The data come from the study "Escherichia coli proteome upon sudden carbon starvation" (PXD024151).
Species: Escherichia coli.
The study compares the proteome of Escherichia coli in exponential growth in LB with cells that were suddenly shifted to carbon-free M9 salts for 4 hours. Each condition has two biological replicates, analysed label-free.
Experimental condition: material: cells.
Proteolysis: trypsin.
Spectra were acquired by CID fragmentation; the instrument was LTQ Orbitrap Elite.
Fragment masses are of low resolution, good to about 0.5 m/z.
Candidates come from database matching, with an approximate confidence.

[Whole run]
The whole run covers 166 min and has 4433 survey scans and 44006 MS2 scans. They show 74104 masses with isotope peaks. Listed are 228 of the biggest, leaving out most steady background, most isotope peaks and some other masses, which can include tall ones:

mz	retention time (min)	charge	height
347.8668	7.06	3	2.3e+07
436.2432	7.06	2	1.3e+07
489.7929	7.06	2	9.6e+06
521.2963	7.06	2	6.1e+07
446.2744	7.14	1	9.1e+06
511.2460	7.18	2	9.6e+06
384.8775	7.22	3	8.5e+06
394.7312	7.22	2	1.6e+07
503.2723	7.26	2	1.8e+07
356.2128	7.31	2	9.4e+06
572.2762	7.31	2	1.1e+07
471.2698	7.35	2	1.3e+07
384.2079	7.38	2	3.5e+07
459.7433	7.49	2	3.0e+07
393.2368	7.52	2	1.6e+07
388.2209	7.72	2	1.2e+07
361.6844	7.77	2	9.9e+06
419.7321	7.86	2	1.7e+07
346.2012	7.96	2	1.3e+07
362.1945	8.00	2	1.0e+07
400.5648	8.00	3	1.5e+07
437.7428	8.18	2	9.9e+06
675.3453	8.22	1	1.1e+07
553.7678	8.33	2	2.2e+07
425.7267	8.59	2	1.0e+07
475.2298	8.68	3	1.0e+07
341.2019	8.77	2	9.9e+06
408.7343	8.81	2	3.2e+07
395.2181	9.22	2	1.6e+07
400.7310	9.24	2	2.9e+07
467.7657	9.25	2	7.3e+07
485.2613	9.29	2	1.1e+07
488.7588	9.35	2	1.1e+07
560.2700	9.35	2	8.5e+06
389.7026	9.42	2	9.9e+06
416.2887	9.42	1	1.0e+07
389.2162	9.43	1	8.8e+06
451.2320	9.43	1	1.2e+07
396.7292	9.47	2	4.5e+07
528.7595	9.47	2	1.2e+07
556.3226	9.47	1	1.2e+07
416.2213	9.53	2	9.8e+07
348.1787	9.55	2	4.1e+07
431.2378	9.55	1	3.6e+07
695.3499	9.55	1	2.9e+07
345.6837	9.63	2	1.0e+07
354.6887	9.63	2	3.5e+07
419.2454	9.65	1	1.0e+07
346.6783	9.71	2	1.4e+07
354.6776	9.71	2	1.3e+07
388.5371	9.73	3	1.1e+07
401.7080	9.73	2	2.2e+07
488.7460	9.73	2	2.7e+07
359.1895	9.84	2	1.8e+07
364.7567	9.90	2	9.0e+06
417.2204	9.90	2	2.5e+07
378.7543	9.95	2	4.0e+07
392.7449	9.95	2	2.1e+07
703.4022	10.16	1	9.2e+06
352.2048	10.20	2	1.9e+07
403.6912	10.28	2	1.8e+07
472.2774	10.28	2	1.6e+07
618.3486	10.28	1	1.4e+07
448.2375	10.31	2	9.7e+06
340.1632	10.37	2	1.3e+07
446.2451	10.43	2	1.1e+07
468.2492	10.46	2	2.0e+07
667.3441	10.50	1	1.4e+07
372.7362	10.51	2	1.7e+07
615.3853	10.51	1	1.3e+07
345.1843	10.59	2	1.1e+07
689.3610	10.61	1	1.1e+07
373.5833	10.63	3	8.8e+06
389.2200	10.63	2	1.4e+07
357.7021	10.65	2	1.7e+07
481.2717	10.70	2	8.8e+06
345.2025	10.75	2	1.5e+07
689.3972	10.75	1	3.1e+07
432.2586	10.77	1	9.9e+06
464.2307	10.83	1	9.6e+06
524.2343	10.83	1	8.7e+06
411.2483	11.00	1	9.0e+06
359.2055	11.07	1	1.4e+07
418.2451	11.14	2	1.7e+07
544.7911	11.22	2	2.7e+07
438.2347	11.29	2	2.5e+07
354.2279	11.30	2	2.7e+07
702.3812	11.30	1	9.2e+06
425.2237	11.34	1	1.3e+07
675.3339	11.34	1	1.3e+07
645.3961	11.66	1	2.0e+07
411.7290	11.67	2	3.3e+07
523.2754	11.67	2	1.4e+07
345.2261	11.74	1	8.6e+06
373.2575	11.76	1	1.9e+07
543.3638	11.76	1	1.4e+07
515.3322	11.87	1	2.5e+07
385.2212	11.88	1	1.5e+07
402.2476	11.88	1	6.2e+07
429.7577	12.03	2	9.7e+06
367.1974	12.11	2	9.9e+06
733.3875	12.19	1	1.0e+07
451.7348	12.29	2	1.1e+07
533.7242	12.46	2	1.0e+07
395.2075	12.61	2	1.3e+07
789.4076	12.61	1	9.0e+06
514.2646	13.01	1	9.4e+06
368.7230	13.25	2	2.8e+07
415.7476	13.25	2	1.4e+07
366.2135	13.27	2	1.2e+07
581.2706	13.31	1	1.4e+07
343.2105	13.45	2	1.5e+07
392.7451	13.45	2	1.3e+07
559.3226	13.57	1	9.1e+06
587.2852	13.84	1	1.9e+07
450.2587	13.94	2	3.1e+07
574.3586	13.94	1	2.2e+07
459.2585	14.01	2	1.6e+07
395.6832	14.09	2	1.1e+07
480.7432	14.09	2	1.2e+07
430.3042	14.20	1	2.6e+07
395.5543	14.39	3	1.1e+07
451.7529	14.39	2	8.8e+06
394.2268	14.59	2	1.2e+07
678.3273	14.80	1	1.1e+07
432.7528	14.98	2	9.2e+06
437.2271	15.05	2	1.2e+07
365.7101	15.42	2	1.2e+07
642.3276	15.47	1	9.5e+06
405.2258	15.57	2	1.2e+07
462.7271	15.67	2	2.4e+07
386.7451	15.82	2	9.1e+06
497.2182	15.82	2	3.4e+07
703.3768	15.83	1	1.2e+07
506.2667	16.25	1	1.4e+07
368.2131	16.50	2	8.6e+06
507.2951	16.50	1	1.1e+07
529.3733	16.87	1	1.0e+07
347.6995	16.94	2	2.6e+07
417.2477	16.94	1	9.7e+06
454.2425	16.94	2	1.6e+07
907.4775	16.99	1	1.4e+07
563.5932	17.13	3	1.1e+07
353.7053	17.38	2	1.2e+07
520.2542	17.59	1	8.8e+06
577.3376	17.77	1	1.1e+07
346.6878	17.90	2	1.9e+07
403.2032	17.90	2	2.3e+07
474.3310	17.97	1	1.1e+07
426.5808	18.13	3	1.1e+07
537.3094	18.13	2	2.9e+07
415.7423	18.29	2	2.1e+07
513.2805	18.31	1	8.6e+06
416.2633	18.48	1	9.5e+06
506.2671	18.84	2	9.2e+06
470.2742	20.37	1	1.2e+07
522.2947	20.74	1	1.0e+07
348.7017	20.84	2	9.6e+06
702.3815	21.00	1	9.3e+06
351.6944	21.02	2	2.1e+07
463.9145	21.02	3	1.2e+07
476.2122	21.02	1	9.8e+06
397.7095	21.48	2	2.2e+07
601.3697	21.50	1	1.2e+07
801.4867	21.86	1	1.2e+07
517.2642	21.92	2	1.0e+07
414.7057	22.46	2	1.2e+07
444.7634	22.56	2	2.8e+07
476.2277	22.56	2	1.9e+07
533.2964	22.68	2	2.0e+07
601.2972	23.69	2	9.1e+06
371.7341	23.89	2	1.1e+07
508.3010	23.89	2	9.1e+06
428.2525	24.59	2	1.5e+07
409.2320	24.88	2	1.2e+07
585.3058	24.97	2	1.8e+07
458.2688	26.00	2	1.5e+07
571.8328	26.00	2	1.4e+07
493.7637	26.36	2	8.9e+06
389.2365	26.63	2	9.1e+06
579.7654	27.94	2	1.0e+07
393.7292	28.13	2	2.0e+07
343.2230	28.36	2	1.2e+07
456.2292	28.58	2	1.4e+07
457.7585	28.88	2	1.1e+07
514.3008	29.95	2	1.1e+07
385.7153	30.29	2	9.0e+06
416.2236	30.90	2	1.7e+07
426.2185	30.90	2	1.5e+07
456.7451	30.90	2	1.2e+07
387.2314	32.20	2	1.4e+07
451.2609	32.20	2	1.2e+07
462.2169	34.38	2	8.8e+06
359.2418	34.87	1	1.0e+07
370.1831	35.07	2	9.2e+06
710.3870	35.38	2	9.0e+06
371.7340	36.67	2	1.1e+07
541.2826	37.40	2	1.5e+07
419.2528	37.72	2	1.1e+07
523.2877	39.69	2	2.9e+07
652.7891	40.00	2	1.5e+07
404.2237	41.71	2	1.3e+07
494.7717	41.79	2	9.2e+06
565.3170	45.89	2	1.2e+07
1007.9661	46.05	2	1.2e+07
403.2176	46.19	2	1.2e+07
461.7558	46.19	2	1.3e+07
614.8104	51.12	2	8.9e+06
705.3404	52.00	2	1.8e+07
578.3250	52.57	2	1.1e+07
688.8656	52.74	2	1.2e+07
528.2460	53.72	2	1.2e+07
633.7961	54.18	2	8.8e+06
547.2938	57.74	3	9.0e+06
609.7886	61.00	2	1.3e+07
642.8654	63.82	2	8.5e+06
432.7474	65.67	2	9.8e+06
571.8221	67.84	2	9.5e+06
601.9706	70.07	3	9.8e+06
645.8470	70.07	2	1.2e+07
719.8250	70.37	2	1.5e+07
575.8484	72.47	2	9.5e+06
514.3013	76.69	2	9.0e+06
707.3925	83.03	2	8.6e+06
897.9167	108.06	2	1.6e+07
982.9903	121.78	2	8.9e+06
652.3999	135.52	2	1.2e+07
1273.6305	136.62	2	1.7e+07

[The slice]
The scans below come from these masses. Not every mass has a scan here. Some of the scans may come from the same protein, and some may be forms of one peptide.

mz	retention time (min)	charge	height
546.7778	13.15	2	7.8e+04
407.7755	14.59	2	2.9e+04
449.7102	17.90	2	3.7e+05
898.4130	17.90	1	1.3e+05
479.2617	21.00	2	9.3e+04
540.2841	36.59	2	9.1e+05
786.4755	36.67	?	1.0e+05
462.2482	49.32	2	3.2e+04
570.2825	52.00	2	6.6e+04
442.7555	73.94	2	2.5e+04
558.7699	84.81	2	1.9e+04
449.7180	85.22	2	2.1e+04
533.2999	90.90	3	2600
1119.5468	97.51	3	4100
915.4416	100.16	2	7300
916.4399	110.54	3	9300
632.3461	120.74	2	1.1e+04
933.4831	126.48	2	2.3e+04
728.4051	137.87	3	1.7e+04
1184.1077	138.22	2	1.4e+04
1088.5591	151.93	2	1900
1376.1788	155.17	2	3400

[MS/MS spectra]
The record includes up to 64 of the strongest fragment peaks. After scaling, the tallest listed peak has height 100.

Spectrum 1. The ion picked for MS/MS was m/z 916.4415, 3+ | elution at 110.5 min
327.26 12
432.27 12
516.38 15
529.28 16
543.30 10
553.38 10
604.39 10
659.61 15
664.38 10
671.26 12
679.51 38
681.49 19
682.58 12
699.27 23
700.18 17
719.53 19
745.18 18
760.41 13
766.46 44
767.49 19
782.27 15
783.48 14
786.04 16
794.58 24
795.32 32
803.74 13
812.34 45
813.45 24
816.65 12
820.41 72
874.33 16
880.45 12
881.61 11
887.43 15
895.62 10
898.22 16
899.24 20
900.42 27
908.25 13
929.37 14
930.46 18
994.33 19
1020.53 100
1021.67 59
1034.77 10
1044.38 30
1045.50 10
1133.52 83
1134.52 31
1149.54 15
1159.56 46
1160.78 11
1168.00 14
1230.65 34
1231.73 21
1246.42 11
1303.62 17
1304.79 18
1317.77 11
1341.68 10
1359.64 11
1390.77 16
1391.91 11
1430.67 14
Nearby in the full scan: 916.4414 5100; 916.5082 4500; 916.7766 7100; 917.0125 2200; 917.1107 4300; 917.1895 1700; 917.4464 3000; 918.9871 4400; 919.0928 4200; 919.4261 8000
Best hit: LVNSQFSQRQEAEADDYSYDLLR (confidence 0.99)
Matched peaks: 1159.56 is y9+ | 766.46 is y6+ | 679.51 is y5+ | 1230.65 is y10+ | 795.32 is b14++ | 1044.38 is y8+ | 1231.73 is y10+ iso1 | 767.49 is y6+ iso1 | 786.04 is b14-H2O++ | 516.38 is y4+ | 659.61 is b11++ | 887.43 is b8-NH3+ | 1430.67 is y12+ | 929.37 is y7+ | 327.26 is b3+ | 1317.77 is y22++ or b11+ | 1359.64 is y11+ | 1341.68 is y11-H2O+ | 1045.50 is y8+ iso1

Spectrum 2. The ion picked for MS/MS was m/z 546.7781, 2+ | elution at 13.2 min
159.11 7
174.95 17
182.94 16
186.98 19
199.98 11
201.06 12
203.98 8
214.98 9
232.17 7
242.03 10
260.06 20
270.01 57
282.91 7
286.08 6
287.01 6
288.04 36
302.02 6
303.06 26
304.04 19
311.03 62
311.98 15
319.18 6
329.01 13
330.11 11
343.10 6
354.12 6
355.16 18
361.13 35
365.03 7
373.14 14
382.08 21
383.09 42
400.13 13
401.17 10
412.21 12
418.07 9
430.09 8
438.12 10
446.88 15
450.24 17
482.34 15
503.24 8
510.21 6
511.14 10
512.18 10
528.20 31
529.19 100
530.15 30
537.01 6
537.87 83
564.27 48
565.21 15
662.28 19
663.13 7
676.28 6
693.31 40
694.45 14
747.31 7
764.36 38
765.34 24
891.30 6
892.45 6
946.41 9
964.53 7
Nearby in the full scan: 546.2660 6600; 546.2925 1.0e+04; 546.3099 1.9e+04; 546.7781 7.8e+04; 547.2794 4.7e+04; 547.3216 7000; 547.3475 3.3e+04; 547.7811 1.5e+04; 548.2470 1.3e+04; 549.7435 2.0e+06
Best hit: EAQAENFRK (confidence 0.99)
Matched peaks: 529.19 is b5+ | 537.87 is p-H2O++ | 311.03 is b3-H2O+ | 564.27 is y4+ | 383.09 is b4-NH3+ or y6++ | 693.31 is y5+ | 764.36 is y6+ | 530.15 is b5+ iso1 | 303.06 is y2+ | 765.34 is y6+ iso1 | 382.08 is b4-H2O+ | 450.24 is y3+ | 182.94 is b2-H2O+ | 565.21 is y4+ iso1 | 446.88 is y7++ | 482.34 is y8++ | 694.45 is y5+ iso1 | 329.01 is b3+ | 400.13 is b4+ | 201.06 is b2+ | 512.18 is b5-NH3+ | 511.14 is b5-H2O+ | 946.41 is b8+ | 747.31 is y6-NH3+ | 892.45 is y7+ | 286.08 is y2-NH3+ | 676.28 is y5-NH3+

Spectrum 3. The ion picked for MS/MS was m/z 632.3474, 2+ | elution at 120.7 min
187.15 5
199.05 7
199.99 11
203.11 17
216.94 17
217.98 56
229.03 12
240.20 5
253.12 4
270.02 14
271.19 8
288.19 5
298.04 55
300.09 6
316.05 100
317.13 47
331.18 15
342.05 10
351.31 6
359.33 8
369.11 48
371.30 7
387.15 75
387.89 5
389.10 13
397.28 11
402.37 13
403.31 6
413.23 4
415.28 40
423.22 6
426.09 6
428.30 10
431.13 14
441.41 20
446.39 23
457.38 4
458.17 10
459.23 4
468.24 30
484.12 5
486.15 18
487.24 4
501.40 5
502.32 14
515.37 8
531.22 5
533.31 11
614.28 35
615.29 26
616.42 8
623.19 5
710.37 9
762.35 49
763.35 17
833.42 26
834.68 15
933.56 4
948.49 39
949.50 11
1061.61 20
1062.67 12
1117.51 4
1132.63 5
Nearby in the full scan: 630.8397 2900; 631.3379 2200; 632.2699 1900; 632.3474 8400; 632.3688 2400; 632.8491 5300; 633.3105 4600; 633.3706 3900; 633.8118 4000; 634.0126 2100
Best hit: MALDAFNVALAK (confidence 0.99)
Matched peaks: 316.05 is b3+ | 217.98 is y2+ | 298.04 is b3-H2O+ | 762.35 is y7+ | 948.49 is y9+ | 833.42 is y8+ | 1061.61 is y10+ | 203.11 is b2+ | 331.18 is y3+ | 431.13 is b4+ | 502.32 is b5+ | 402.37 is y4+ | 1062.67 is y10+ iso1 | 949.50 is y9+ iso1 | 199.99 is y2-H2O+ | 288.19 is a3+ | 484.12 is b5-H2O+ | 501.40 is y5+ | 531.22 is y10++ | 1132.63 is y11+ | 623.19 is p-H2O++ | 933.56 is b9+ | 413.23 is b4-H2O+ | 1117.51 is b11+

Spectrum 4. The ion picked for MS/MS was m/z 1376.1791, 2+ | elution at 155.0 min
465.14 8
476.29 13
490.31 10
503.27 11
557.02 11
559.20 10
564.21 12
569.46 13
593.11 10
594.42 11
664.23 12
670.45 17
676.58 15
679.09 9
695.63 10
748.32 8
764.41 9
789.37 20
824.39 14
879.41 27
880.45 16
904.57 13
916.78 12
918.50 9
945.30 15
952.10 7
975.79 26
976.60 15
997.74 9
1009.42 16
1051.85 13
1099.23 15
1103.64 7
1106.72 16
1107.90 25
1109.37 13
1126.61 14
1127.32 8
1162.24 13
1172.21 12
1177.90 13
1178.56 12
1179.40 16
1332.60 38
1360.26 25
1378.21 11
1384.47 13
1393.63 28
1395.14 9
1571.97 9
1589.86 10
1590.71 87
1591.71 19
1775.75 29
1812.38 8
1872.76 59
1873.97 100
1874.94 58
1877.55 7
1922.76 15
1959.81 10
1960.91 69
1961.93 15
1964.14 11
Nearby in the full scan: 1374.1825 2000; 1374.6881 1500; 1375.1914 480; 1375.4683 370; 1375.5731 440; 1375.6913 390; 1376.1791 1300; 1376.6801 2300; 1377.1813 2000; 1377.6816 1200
Best hit: FNDSQSLSPWPVSEAMADIVTTSLR (confidence 0.99)
Matched peaks: 1872.76 is y17+ | 1775.75 is y16+ | 1393.63 is y13+ | 879.41 is b8+ | 975.79 is y9+ | 789.37 is y7+ | 880.45 is b8+ iso1 | 1106.72 is y10+ | 676.58 is y6+ | 904.57 is y8+ | 476.29 is y4+ | 564.21 is a5+ | 1959.81 is y18+ | 1589.86 is y15+ | 764.41 is a7+ | 679.09 is b6+

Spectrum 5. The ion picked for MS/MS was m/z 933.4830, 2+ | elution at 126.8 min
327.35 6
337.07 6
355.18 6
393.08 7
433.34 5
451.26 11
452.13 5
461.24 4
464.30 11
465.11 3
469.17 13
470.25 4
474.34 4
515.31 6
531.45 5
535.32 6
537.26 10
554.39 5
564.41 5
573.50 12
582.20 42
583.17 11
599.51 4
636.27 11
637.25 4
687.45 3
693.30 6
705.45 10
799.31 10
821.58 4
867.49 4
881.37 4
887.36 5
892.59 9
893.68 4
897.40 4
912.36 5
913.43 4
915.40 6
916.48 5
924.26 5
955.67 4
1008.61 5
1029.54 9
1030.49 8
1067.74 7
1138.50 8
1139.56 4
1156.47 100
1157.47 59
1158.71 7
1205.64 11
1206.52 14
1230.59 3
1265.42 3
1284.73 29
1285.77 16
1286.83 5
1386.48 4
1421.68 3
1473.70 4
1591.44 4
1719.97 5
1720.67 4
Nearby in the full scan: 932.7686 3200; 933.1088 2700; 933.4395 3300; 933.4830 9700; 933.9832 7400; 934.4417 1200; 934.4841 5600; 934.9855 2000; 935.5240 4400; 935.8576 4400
Best hit: [-17.0265]-QVGSNIKPFLYTAAMDK (confidence 0.99)
Matched peaks: 1156.47 is y10+ | 1157.47 is y10+ iso1 | 582.20 is b6+ | 1284.73 is y11+ | 1285.77 is y11+ iso1 | 469.17 is b5+ | 451.26 is b5-H2O+ | 464.30 is y4+ | 583.17 is b6+ iso1 | 636.27 is y6+ | 799.31 is y7+ | 1138.50 is y10-H2O+ | 1067.74 is b10+ | 393.08 is y3+ | 535.32 is y5+ | 693.30 is b7-NH3+ | 355.18 is b4+ | 337.07 is b4-H2O+ | 554.39 is a6+ | 912.36 is y8+ | 1719.97 is b16+ | 564.41 is b6-H2O+ | 637.25 is y6+ iso1 | 470.25 is b5+ iso1 | 1473.70 is b14+ | 913.43 is y8+ iso1 | 1230.59 is b11+ | 465.11 is y4+ iso1

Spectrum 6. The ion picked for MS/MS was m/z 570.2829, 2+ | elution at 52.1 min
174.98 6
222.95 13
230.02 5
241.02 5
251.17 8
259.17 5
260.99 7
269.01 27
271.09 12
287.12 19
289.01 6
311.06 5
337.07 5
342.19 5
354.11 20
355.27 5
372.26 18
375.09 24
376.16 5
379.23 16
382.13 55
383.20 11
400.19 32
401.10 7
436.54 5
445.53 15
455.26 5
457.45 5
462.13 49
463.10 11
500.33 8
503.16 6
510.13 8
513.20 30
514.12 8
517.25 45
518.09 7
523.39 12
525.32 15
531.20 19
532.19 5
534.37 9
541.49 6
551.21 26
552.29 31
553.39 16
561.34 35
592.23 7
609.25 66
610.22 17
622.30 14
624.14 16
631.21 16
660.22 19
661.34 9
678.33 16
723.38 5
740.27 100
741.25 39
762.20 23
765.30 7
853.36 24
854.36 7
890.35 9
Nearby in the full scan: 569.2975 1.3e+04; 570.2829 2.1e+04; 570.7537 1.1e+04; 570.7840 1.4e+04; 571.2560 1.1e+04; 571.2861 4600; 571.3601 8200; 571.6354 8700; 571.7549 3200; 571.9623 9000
Best hit: AGGTIMFSNNK (confidence 0.99)
Matched peaks: 740.27 is y6+ | 609.25 is y5+ | 382.13 is b5-H2O+ | 462.13 is y4+ | 741.25 is y6+ iso1 | 561.34 is p-H2O++ | 400.19 is b5+ | 513.20 is b6-H2O+ | 269.01 is b4-H2O+ | 375.09 is y3+ | 853.36 is y7+ | 287.12 is b4+ | 531.20 is b6+ | 660.22 is b7-H2O+ | 610.22 is y5+ iso1 | 678.33 is b7+ | 463.10 is y4+ iso1 | 383.20 is b5-H2O+ iso1 | 661.34 is b7-H2O+ iso1 | 514.12 is b6-H2O+ iso1 | 854.36 is y7+ iso1 | 401.10 is b5+ iso1 | 260.99 is y2+ | 592.23 is y5-NH3+ | 765.30 is b8+ | 503.16 is a6+ | 259.17 is a4+ | 376.16 is y3+ iso1 | 532.19 is b6+ iso1

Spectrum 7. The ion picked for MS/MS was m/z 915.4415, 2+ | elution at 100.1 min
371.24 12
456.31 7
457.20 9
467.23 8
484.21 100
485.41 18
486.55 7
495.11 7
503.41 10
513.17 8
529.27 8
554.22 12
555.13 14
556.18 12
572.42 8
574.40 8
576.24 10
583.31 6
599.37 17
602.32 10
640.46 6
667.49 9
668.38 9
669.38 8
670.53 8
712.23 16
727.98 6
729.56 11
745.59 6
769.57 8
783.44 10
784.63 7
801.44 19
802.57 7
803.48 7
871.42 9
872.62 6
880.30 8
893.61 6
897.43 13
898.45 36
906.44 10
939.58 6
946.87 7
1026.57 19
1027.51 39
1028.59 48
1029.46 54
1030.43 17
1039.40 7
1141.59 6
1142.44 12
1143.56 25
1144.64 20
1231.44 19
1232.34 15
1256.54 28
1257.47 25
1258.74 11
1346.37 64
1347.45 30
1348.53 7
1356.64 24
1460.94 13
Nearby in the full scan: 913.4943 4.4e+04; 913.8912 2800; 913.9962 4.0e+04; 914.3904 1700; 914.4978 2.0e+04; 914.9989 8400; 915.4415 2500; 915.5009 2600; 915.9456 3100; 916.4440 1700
Best hit: [-17.0265]-QRDEAEFTGVDDIPVR (confidence 0.90)
Matched peaks: 484.21 is y4+ | 1346.37 is b12+ | 1347.45 is b12+ iso1 | 1231.44 is b11+ | 485.41 is y4+ iso1 | 599.37 is y5+ | 712.23 is b6+ | 1232.34 is b11+ iso1 | 555.13 is a5+ | 371.24 is y3+ | 906.44 is p-H2O++ | 467.23 is y4-NH3+ | 495.11 is b4-NH3+ | 583.31 is b5+

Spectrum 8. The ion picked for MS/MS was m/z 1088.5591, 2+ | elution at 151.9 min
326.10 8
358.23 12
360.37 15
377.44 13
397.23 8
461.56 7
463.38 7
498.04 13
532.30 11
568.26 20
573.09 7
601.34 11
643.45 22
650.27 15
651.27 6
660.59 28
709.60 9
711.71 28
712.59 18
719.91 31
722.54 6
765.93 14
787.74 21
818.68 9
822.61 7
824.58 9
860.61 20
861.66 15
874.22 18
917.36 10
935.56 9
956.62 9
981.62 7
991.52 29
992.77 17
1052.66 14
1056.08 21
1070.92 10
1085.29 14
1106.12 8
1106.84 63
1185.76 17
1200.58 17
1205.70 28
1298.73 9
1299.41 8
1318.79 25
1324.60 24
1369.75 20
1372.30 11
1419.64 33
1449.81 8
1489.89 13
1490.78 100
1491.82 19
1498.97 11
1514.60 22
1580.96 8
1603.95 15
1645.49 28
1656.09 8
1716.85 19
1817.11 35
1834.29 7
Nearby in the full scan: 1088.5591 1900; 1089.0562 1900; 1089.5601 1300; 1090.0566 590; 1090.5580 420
Best hit: QTIETIATLVDMAEQATGQR (confidence 0.99)
Matched peaks: 1490.78 is y14+ | 1106.84 is y10+ | 1817.11 is b17+ | 1419.64 is y13+ | 991.52 is y9+ | 1205.70 is y11+ | 660.59 is y6+ | 1318.79 is y12+ | 643.45 is y6-NH3+ | 860.61 is y8+ | 1369.75 is b13-H2O+ | 1491.82 is y14+ iso1 | 1185.76 is b11+ | 1603.95 is y15+ | 360.37 is y3+ | 1052.66 is b10-H2O+ | 532.30 is y5+ | 1498.97 is b14-H2O+ | 1070.92 is b10+ | 1298.73 is b12-H2O+ | 1834.29 is y17+ | 461.56 is y4+

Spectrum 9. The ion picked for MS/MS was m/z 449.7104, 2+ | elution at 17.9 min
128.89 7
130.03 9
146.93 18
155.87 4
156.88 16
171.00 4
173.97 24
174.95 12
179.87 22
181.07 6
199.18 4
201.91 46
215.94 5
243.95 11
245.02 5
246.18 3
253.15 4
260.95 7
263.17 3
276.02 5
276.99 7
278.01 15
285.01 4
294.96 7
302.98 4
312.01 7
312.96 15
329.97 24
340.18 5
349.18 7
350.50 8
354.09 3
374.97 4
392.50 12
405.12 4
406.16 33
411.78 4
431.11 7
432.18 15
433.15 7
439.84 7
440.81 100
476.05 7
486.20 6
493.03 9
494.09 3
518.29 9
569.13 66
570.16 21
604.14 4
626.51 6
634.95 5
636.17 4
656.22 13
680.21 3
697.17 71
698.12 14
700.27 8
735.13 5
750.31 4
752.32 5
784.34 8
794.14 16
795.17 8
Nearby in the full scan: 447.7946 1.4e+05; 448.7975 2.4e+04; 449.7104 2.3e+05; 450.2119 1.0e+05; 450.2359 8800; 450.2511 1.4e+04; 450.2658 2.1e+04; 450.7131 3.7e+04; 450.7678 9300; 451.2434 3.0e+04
Best hit: NSQYGAMK (confidence 0.99)
Matched peaks: 440.81 is p-H2O++ | 697.17 is y6+ | 569.13 is y5+ | 201.91 is b2+ | 406.16 is y4+ | 173.97 is a2+ | 329.97 is b3+ | 570.16 is y5+ iso1 | 146.93 is y1+ | 312.96 is b3-NH3+ | 278.01 is y2+ | 698.12 is y6+ iso1 | 392.50 is y7++ | 493.03 is b4+ | 130.03 is y1-NH3+ | 476.05 is b4-NH3+ | 260.95 is y2-NH3+ | 312.01 is b3-H2O+ | 735.13 is b7-NH3+ | 604.14 is b6-NH3+ | 285.01 is y5++ | 494.09 is b4+ iso1 | 680.21 is y6-NH3+

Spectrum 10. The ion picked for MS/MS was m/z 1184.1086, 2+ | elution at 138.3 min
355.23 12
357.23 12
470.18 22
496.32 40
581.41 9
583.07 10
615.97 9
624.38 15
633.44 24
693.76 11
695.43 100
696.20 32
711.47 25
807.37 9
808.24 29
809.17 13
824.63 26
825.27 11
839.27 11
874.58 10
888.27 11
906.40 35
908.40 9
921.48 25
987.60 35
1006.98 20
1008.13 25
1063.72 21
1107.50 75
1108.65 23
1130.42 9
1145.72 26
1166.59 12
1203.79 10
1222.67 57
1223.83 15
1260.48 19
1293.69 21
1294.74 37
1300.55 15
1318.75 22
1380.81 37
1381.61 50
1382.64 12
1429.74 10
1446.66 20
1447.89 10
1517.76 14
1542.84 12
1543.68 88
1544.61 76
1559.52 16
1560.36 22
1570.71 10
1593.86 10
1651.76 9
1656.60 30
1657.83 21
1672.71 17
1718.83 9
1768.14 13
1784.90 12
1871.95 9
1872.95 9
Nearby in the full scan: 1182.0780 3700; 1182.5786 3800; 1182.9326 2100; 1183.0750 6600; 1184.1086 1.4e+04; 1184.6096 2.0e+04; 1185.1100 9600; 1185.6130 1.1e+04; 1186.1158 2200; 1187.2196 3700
Best hit: LQIPMQIYSADGELIAQYGEK (confidence 0.99)
Matched peaks: 695.43 is y6+ | 1543.68 is y14+ | 1544.61 is y14+ iso1 | 1107.50 is y10+ | 1222.67 is y11+ | 496.32 is y4+ | 1380.81 is y13+ | 987.60 is b8+ | 1656.60 is y15+ | 808.24 is y7+ | 824.63 is b7+ | 1145.72 is b10+ | 711.47 is b6+ | 921.48 is y8+ | 1108.65 is y10+ iso1 | 1293.69 is y12+ | 1063.72 is y19++ | 1006.98 is y18++ | 1446.66 is b13+ | 624.38 is y5+ | 1300.55 is b12-NH3+ | 1223.83 is y11+ iso1 | 809.17 is y7+ iso1 | 1542.84 is b14-NH3+ | 355.23 is b3+ | 1784.90 is y16+ | 1429.74 is b13-NH3+ | 1872.95 is b17+ iso1 | 1871.95 is b17+ | 807.37 is b7-NH3+

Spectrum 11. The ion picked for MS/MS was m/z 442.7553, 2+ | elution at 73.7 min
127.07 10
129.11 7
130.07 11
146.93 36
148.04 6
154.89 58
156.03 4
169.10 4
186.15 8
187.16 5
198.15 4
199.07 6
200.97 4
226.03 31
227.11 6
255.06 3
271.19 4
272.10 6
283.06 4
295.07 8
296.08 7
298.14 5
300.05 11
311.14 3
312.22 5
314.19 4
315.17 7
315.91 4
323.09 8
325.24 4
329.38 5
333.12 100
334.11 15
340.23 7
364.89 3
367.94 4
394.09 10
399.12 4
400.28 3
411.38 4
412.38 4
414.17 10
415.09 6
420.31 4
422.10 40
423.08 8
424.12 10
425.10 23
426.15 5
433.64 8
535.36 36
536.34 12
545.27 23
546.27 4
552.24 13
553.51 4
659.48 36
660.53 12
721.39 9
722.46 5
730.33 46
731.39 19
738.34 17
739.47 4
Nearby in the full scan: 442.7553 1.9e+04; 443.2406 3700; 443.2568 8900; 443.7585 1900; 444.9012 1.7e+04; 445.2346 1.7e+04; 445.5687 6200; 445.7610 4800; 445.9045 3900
Best hit: GPANVLWK (confidence 0.99)
Matched peaks: 333.12 is y2+ | 154.89 is b2+ | 730.33 is y6+ | 422.10 is b5-NH3+ | 146.93 is y1+ | 659.48 is y5+ | 226.03 is b3+ | 545.27 is y4+ | 731.39 is y6+ iso1 | 738.34 is b7+ | 552.24 is b6+ | 660.53 is y5+ iso1 | 130.07 is y1-NH3+ | 127.07 is a2+ | 414.17 is y7++ | 721.39 is b7-NH3+ | 423.08 is b5-NH3+ iso1 | 323.09 is b4-NH3+ | 129.11 is y1-H2O+ | 315.17 is y2-H2O+ | 340.23 is b4+ | 722.46 is b7-NH3+ iso1 | 198.15 is a3+ | 546.27 is y4+ iso1 | 739.47 is b7+ iso1

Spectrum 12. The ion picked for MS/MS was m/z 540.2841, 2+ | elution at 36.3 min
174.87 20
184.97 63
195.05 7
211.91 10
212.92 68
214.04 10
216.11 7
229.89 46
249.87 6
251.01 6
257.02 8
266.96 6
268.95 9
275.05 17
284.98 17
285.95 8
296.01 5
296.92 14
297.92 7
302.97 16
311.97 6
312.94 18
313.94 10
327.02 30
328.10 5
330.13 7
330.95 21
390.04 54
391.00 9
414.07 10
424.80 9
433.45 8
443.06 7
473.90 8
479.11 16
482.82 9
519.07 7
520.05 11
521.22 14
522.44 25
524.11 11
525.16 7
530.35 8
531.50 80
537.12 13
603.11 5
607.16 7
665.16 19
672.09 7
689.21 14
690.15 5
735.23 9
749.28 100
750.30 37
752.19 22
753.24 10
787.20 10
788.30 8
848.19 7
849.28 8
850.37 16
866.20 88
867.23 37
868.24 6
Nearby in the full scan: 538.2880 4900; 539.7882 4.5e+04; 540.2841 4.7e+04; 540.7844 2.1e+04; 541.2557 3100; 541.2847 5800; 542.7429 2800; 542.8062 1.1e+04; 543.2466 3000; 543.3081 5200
Best hit: LVNSQFSQR via the M+1 peak (confidence 0.75) or LVN[+0.9840]SQFSQR (confidence 0.10)
Matched peaks, assuming the first: 866.20 is y7+ | 531.50 is p-NH3++ | 212.92 is b2+ | 184.97 is a2+ | 390.04 is y3+ | 867.23 is y7+ iso1 | 327.02 is b3+ | 752.19 is y6+ | 174.87 is y1+ | 665.16 is y5+ | 284.98 is y2-H2O+ | 302.97 is y2+ | 689.21 is b6+ | 537.12 is y4+ | 520.05 is y4-NH3+ | 524.11 is b5-H2O+ | 753.24 is y6+ iso1 | 414.07 is b4+ | 268.95 is y4++ | 391.00 is y3+ iso1 | 433.45 is y7++ | 849.28 is y7-NH3+ | 195.05 is b2-H2O+ | 848.19 is y7-H2O+ | 519.07 is y4-H2O+ | 672.09 is b6-NH3+ | 690.15 is b6+ iso1

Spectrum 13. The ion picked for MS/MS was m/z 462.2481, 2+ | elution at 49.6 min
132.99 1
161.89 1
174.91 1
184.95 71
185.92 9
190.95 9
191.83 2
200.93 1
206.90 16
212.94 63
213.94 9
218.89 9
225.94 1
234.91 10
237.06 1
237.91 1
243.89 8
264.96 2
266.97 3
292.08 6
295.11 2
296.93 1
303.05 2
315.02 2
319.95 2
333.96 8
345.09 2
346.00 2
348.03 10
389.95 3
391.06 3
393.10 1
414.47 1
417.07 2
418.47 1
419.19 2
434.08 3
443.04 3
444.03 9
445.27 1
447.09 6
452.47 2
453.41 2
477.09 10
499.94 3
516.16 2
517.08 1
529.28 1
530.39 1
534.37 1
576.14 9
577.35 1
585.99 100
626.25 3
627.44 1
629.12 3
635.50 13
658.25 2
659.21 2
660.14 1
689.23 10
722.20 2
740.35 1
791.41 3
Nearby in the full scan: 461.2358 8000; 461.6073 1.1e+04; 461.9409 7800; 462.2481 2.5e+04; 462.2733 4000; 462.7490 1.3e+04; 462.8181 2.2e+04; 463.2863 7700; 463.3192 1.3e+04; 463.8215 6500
Best hit: SFLVSEKN (confidence 0.99)
Matched peaks: 206.90 is a2+ | 477.09 is y4+ | 689.23 is y6+ | 234.91 is b2+ | 348.03 is b3+ | 576.14 is y5+ | 243.89 is y2-NH3+ | 447.09 is b4+ | 791.41 is b7+ | 389.95 is y3+ | 345.09 is y6++

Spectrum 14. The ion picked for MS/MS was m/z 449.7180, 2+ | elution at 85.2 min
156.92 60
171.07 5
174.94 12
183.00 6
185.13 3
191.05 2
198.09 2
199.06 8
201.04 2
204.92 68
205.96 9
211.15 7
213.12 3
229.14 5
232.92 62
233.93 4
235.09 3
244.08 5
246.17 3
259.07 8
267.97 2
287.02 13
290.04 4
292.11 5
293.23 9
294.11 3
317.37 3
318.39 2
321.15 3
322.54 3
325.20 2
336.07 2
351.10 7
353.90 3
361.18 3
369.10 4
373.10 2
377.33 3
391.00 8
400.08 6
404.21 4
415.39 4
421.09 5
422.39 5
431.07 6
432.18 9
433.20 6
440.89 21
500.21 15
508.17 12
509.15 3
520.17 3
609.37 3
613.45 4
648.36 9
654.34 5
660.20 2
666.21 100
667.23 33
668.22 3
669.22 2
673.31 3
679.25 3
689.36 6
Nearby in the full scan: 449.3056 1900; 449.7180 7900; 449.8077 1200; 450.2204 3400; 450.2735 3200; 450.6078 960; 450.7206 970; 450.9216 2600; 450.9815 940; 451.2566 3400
Best hit: TMGTFWR (confidence 0.99)
Matched peaks: 666.21 is y5+ | 204.92 is a2+ | 232.92 is b2+ | 156.92 is y1-H2O+ | 667.23 is y5+ iso1 | 440.89 is p-H2O++ | 174.94 is y1+ | 508.17 is y3+ | 391.00 is b4+ | 290.04 is b3+ | 361.18 is y2+ | 520.17 is b5-H2O+ | 509.15 is y3+ iso1 | 373.10 is b4-H2O+

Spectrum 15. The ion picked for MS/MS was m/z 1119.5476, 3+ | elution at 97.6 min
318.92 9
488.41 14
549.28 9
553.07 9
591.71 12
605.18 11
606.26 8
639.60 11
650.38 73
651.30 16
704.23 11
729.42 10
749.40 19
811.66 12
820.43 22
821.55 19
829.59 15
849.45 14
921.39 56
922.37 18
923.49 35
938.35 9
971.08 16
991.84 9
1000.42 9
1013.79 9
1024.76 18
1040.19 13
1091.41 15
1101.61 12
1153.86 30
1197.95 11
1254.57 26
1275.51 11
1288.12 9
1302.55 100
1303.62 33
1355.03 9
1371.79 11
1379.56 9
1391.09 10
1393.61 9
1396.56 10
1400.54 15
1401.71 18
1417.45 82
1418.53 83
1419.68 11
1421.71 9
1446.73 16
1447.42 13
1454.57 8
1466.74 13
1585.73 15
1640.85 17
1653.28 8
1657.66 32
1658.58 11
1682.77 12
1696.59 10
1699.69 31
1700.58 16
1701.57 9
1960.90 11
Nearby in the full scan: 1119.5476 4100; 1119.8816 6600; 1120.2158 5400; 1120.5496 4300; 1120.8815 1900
Best hit: YVDNFGKVTETYPANPNGSPNGITAVTTESGR (confidence 0.99)
Matched peaks: 1302.55 is y13+ | 1418.53 is b12+ iso1 | 1417.45 is b12+ | 650.38 is y6+ | 921.39 is y9+ | 923.49 is b8+ | 1303.62 is y13+ iso1 | 1657.66 is y17+ | 1699.69 is b15+ | 1254.57 is b11+ | 820.43 is y8+ | 749.40 is y7+ | 922.37 is y9+ iso1 | 1446.73 is y15+ | 1700.58 is b15+ iso1 | 651.30 is y6+ iso1 | 829.59 is y17++ | 1091.41 is y11+ | 1400.54 is b12-NH3+ | 1585.73 is b14+ | 1682.77 is b15-NH3+ | 1658.58 is y17+ iso1 | 549.28 is y5+ | 318.92 is y3+

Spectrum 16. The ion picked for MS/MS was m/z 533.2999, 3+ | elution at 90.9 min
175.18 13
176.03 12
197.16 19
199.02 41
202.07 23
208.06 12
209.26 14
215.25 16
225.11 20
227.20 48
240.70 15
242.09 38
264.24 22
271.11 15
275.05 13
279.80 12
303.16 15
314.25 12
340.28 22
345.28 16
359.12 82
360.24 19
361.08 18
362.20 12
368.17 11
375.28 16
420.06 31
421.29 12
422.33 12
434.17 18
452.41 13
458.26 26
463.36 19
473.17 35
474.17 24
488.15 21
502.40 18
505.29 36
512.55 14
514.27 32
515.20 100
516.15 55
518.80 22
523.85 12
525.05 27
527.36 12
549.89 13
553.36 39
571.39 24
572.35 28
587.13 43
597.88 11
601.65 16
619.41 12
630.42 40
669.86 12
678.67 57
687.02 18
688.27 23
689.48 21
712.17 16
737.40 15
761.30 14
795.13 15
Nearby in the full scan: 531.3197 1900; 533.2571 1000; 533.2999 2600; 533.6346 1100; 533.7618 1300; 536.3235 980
Best hit: GALDTLGNRINGLQR (confidence 0.55)
Matched peaks: 678.67 is y12++ | 587.13 is y5+ | 242.09 is b3+ | 473.17 is y4+ | 514.27 is y9++ | 458.26 is b5+ | 303.16 is y2+ | 175.18 is y1+ | 527.36 is p-H2O+++

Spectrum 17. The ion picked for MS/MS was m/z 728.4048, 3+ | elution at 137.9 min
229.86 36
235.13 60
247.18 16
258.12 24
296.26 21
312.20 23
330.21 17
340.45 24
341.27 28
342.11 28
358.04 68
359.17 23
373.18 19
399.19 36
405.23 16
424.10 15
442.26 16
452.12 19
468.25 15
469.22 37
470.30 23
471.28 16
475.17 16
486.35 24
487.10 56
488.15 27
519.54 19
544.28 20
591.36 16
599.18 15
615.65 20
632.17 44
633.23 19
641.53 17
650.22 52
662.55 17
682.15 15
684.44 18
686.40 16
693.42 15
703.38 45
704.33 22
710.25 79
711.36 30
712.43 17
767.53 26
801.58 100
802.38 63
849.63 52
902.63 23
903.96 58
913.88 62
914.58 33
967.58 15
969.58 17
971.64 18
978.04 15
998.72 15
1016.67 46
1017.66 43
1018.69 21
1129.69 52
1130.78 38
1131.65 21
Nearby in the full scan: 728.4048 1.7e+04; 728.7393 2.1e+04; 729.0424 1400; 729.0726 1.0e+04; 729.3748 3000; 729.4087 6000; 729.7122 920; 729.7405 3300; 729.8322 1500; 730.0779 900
Best hit: TGAQEYAPHVINTPLAFLIK (confidence 0.99)
Matched peaks: 801.58 is y7+ | 358.04 is b4+ | 802.38 is y7+ iso1 | 913.88 is y16++ | 487.10 is b5+ | 1129.69 is y10+ | 650.22 is b6+ | 1016.67 is y9+ | 632.17 is b6-H2O+ or b12-H2O++ | 1130.78 is y10+ iso1 | 767.53 is y14++ | 902.63 is y8+ | 359.17 is b4+ iso1 | 296.26 is y5++ | 373.18 is y3+ | 641.53 is b12++ | 686.40 is y6-H2O+ | 591.36 is y5+

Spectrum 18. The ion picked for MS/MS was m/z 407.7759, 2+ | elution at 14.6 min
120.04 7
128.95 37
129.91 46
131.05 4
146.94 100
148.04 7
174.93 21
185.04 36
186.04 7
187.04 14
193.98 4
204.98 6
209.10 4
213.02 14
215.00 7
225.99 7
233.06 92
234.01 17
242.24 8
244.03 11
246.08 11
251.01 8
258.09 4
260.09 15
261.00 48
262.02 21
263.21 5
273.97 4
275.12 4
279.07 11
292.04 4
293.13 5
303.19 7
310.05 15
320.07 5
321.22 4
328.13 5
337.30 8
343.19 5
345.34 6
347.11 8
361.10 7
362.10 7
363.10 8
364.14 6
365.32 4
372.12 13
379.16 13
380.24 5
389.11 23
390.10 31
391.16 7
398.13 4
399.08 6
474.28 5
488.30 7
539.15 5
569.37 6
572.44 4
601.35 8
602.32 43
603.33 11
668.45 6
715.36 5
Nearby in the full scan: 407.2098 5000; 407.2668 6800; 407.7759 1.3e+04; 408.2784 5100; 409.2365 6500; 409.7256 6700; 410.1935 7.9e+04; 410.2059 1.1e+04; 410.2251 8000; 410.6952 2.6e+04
Best hit: VIKEVVK (confidence 0.99)
Matched peaks: 146.94 is y1+ | 602.32 is y5+ | 128.95 is y1-H2O+ | 185.04 is a2+ | 213.02 is b2+ | 246.08 is y2+ | 603.33 is y5+ iso1 | 345.34 is y3+ | 569.37 is b5+ | 668.45 is b6+ | 328.13 is y3-NH3+ | 715.36 is y6+ | 474.28 is y4+

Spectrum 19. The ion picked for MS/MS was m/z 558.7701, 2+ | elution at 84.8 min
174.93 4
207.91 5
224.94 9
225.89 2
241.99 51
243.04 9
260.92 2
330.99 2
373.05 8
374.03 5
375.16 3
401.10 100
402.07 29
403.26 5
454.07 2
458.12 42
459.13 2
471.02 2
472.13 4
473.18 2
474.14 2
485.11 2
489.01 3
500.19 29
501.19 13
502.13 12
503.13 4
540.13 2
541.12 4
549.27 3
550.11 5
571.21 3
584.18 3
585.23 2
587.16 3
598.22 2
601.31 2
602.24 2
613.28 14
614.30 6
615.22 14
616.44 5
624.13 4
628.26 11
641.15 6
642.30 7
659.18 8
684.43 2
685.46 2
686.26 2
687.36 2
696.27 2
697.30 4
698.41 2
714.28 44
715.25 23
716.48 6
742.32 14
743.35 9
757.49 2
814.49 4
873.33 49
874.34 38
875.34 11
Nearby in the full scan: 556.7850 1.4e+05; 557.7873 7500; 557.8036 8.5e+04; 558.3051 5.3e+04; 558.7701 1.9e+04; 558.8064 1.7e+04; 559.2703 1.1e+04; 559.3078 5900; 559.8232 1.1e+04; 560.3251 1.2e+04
Best hit: GMNGEGLPWR (confidence 0.90)
Matched peaks: 458.12 is y3+ | 628.26 is y5+ | 659.18 is b7+ | 642.30 is b7-NH3+ | 641.15 is b7-H2O+ | 814.49 is y7+ | 472.13 is b5-NH3+ | 174.93 is y1+ | 489.01 is b5+ | 571.21 is y4+ | 459.13 is y3+ iso1 | 471.02 is b5-H2O+

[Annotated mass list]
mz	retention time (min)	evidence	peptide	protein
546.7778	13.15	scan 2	EAQAENFRK	spoT
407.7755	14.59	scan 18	VIKEVVK	spoT
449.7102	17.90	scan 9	NSQYGAMK	rlmL
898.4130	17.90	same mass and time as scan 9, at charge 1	NSQYGAMK	rlmL
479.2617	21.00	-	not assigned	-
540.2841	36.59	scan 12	LVNSQFSQR via the M+1 peak (modification uncertain)	loiP
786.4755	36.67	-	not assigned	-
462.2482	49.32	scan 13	SFLVSEKN	apbE
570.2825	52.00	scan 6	AGGTIMFSNNK	rlmL
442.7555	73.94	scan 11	GPANVLWK	mrcA
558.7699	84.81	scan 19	GMNGEGLPWR	apbE
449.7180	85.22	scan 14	TMGTFWR	apbE
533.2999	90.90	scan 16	GALDTLGNRINGLQR (uncertain)	hflD, if the peptide is right
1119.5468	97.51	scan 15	YVDNFGKVTETYPANPNGSPNGITAVTTESGR	purL
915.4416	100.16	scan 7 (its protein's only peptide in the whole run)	[-17.0265]-QRDEAEFTGVDDIPVR	pldB (rests on one peptide)
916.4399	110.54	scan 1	LVNSQFSQRQEAEADDYSYDLLR	loiP
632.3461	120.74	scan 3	MALDAFNVALAK	pqqL
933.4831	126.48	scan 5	[-17.0265]-QVGSNIKPFLYTAAMDK	mrcA
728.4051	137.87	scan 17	TGAQEYAPHVINTPLAFLIK	mrcA
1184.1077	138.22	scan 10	LQIPMQIYSADGELIAQYGEK	mrcA
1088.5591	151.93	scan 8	QTIETIATLVDMAEQATGQR	mak
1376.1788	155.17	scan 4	FNDSQSLSPWPVSEAMADIVTTSLR	apbE

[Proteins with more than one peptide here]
- Scans 1 and 12: 2 peptides of Metalloprotease LoiP (loiP, P25894). These scans cover residues 179-201 of its 252 residues.
- Scans 2 and 18: 2 peptides of Guanosine-3',5'-bis(diphosphate) 3'-pyrophosphohydrolase (spoT, P0AG25). These scans cover residues 113-121 and 197-203 of its 702 residues.
- Scans 4, 13, 14 and 19: 4 peptides of FAD:protein FMN transferase (apbE, P0AB86). These scans cover residues 41-47, 88-112, 219-228 and 344-351 of its 351 residues.
- Scans 5, 10, 11 and 17: 4 peptides of Penicillin-binding protein 1A (mrcA, P02918). These scans cover residues 44-64, 318-325, 462-478 and 665-684 of its 850 residues.
- Scans 6 and 9: 2 peptides of Ribosomal RNA large subunit methyltransferase K/L (rlmL, P75864). These scans cover residues 104-111 and 648-658 of its 702 residues.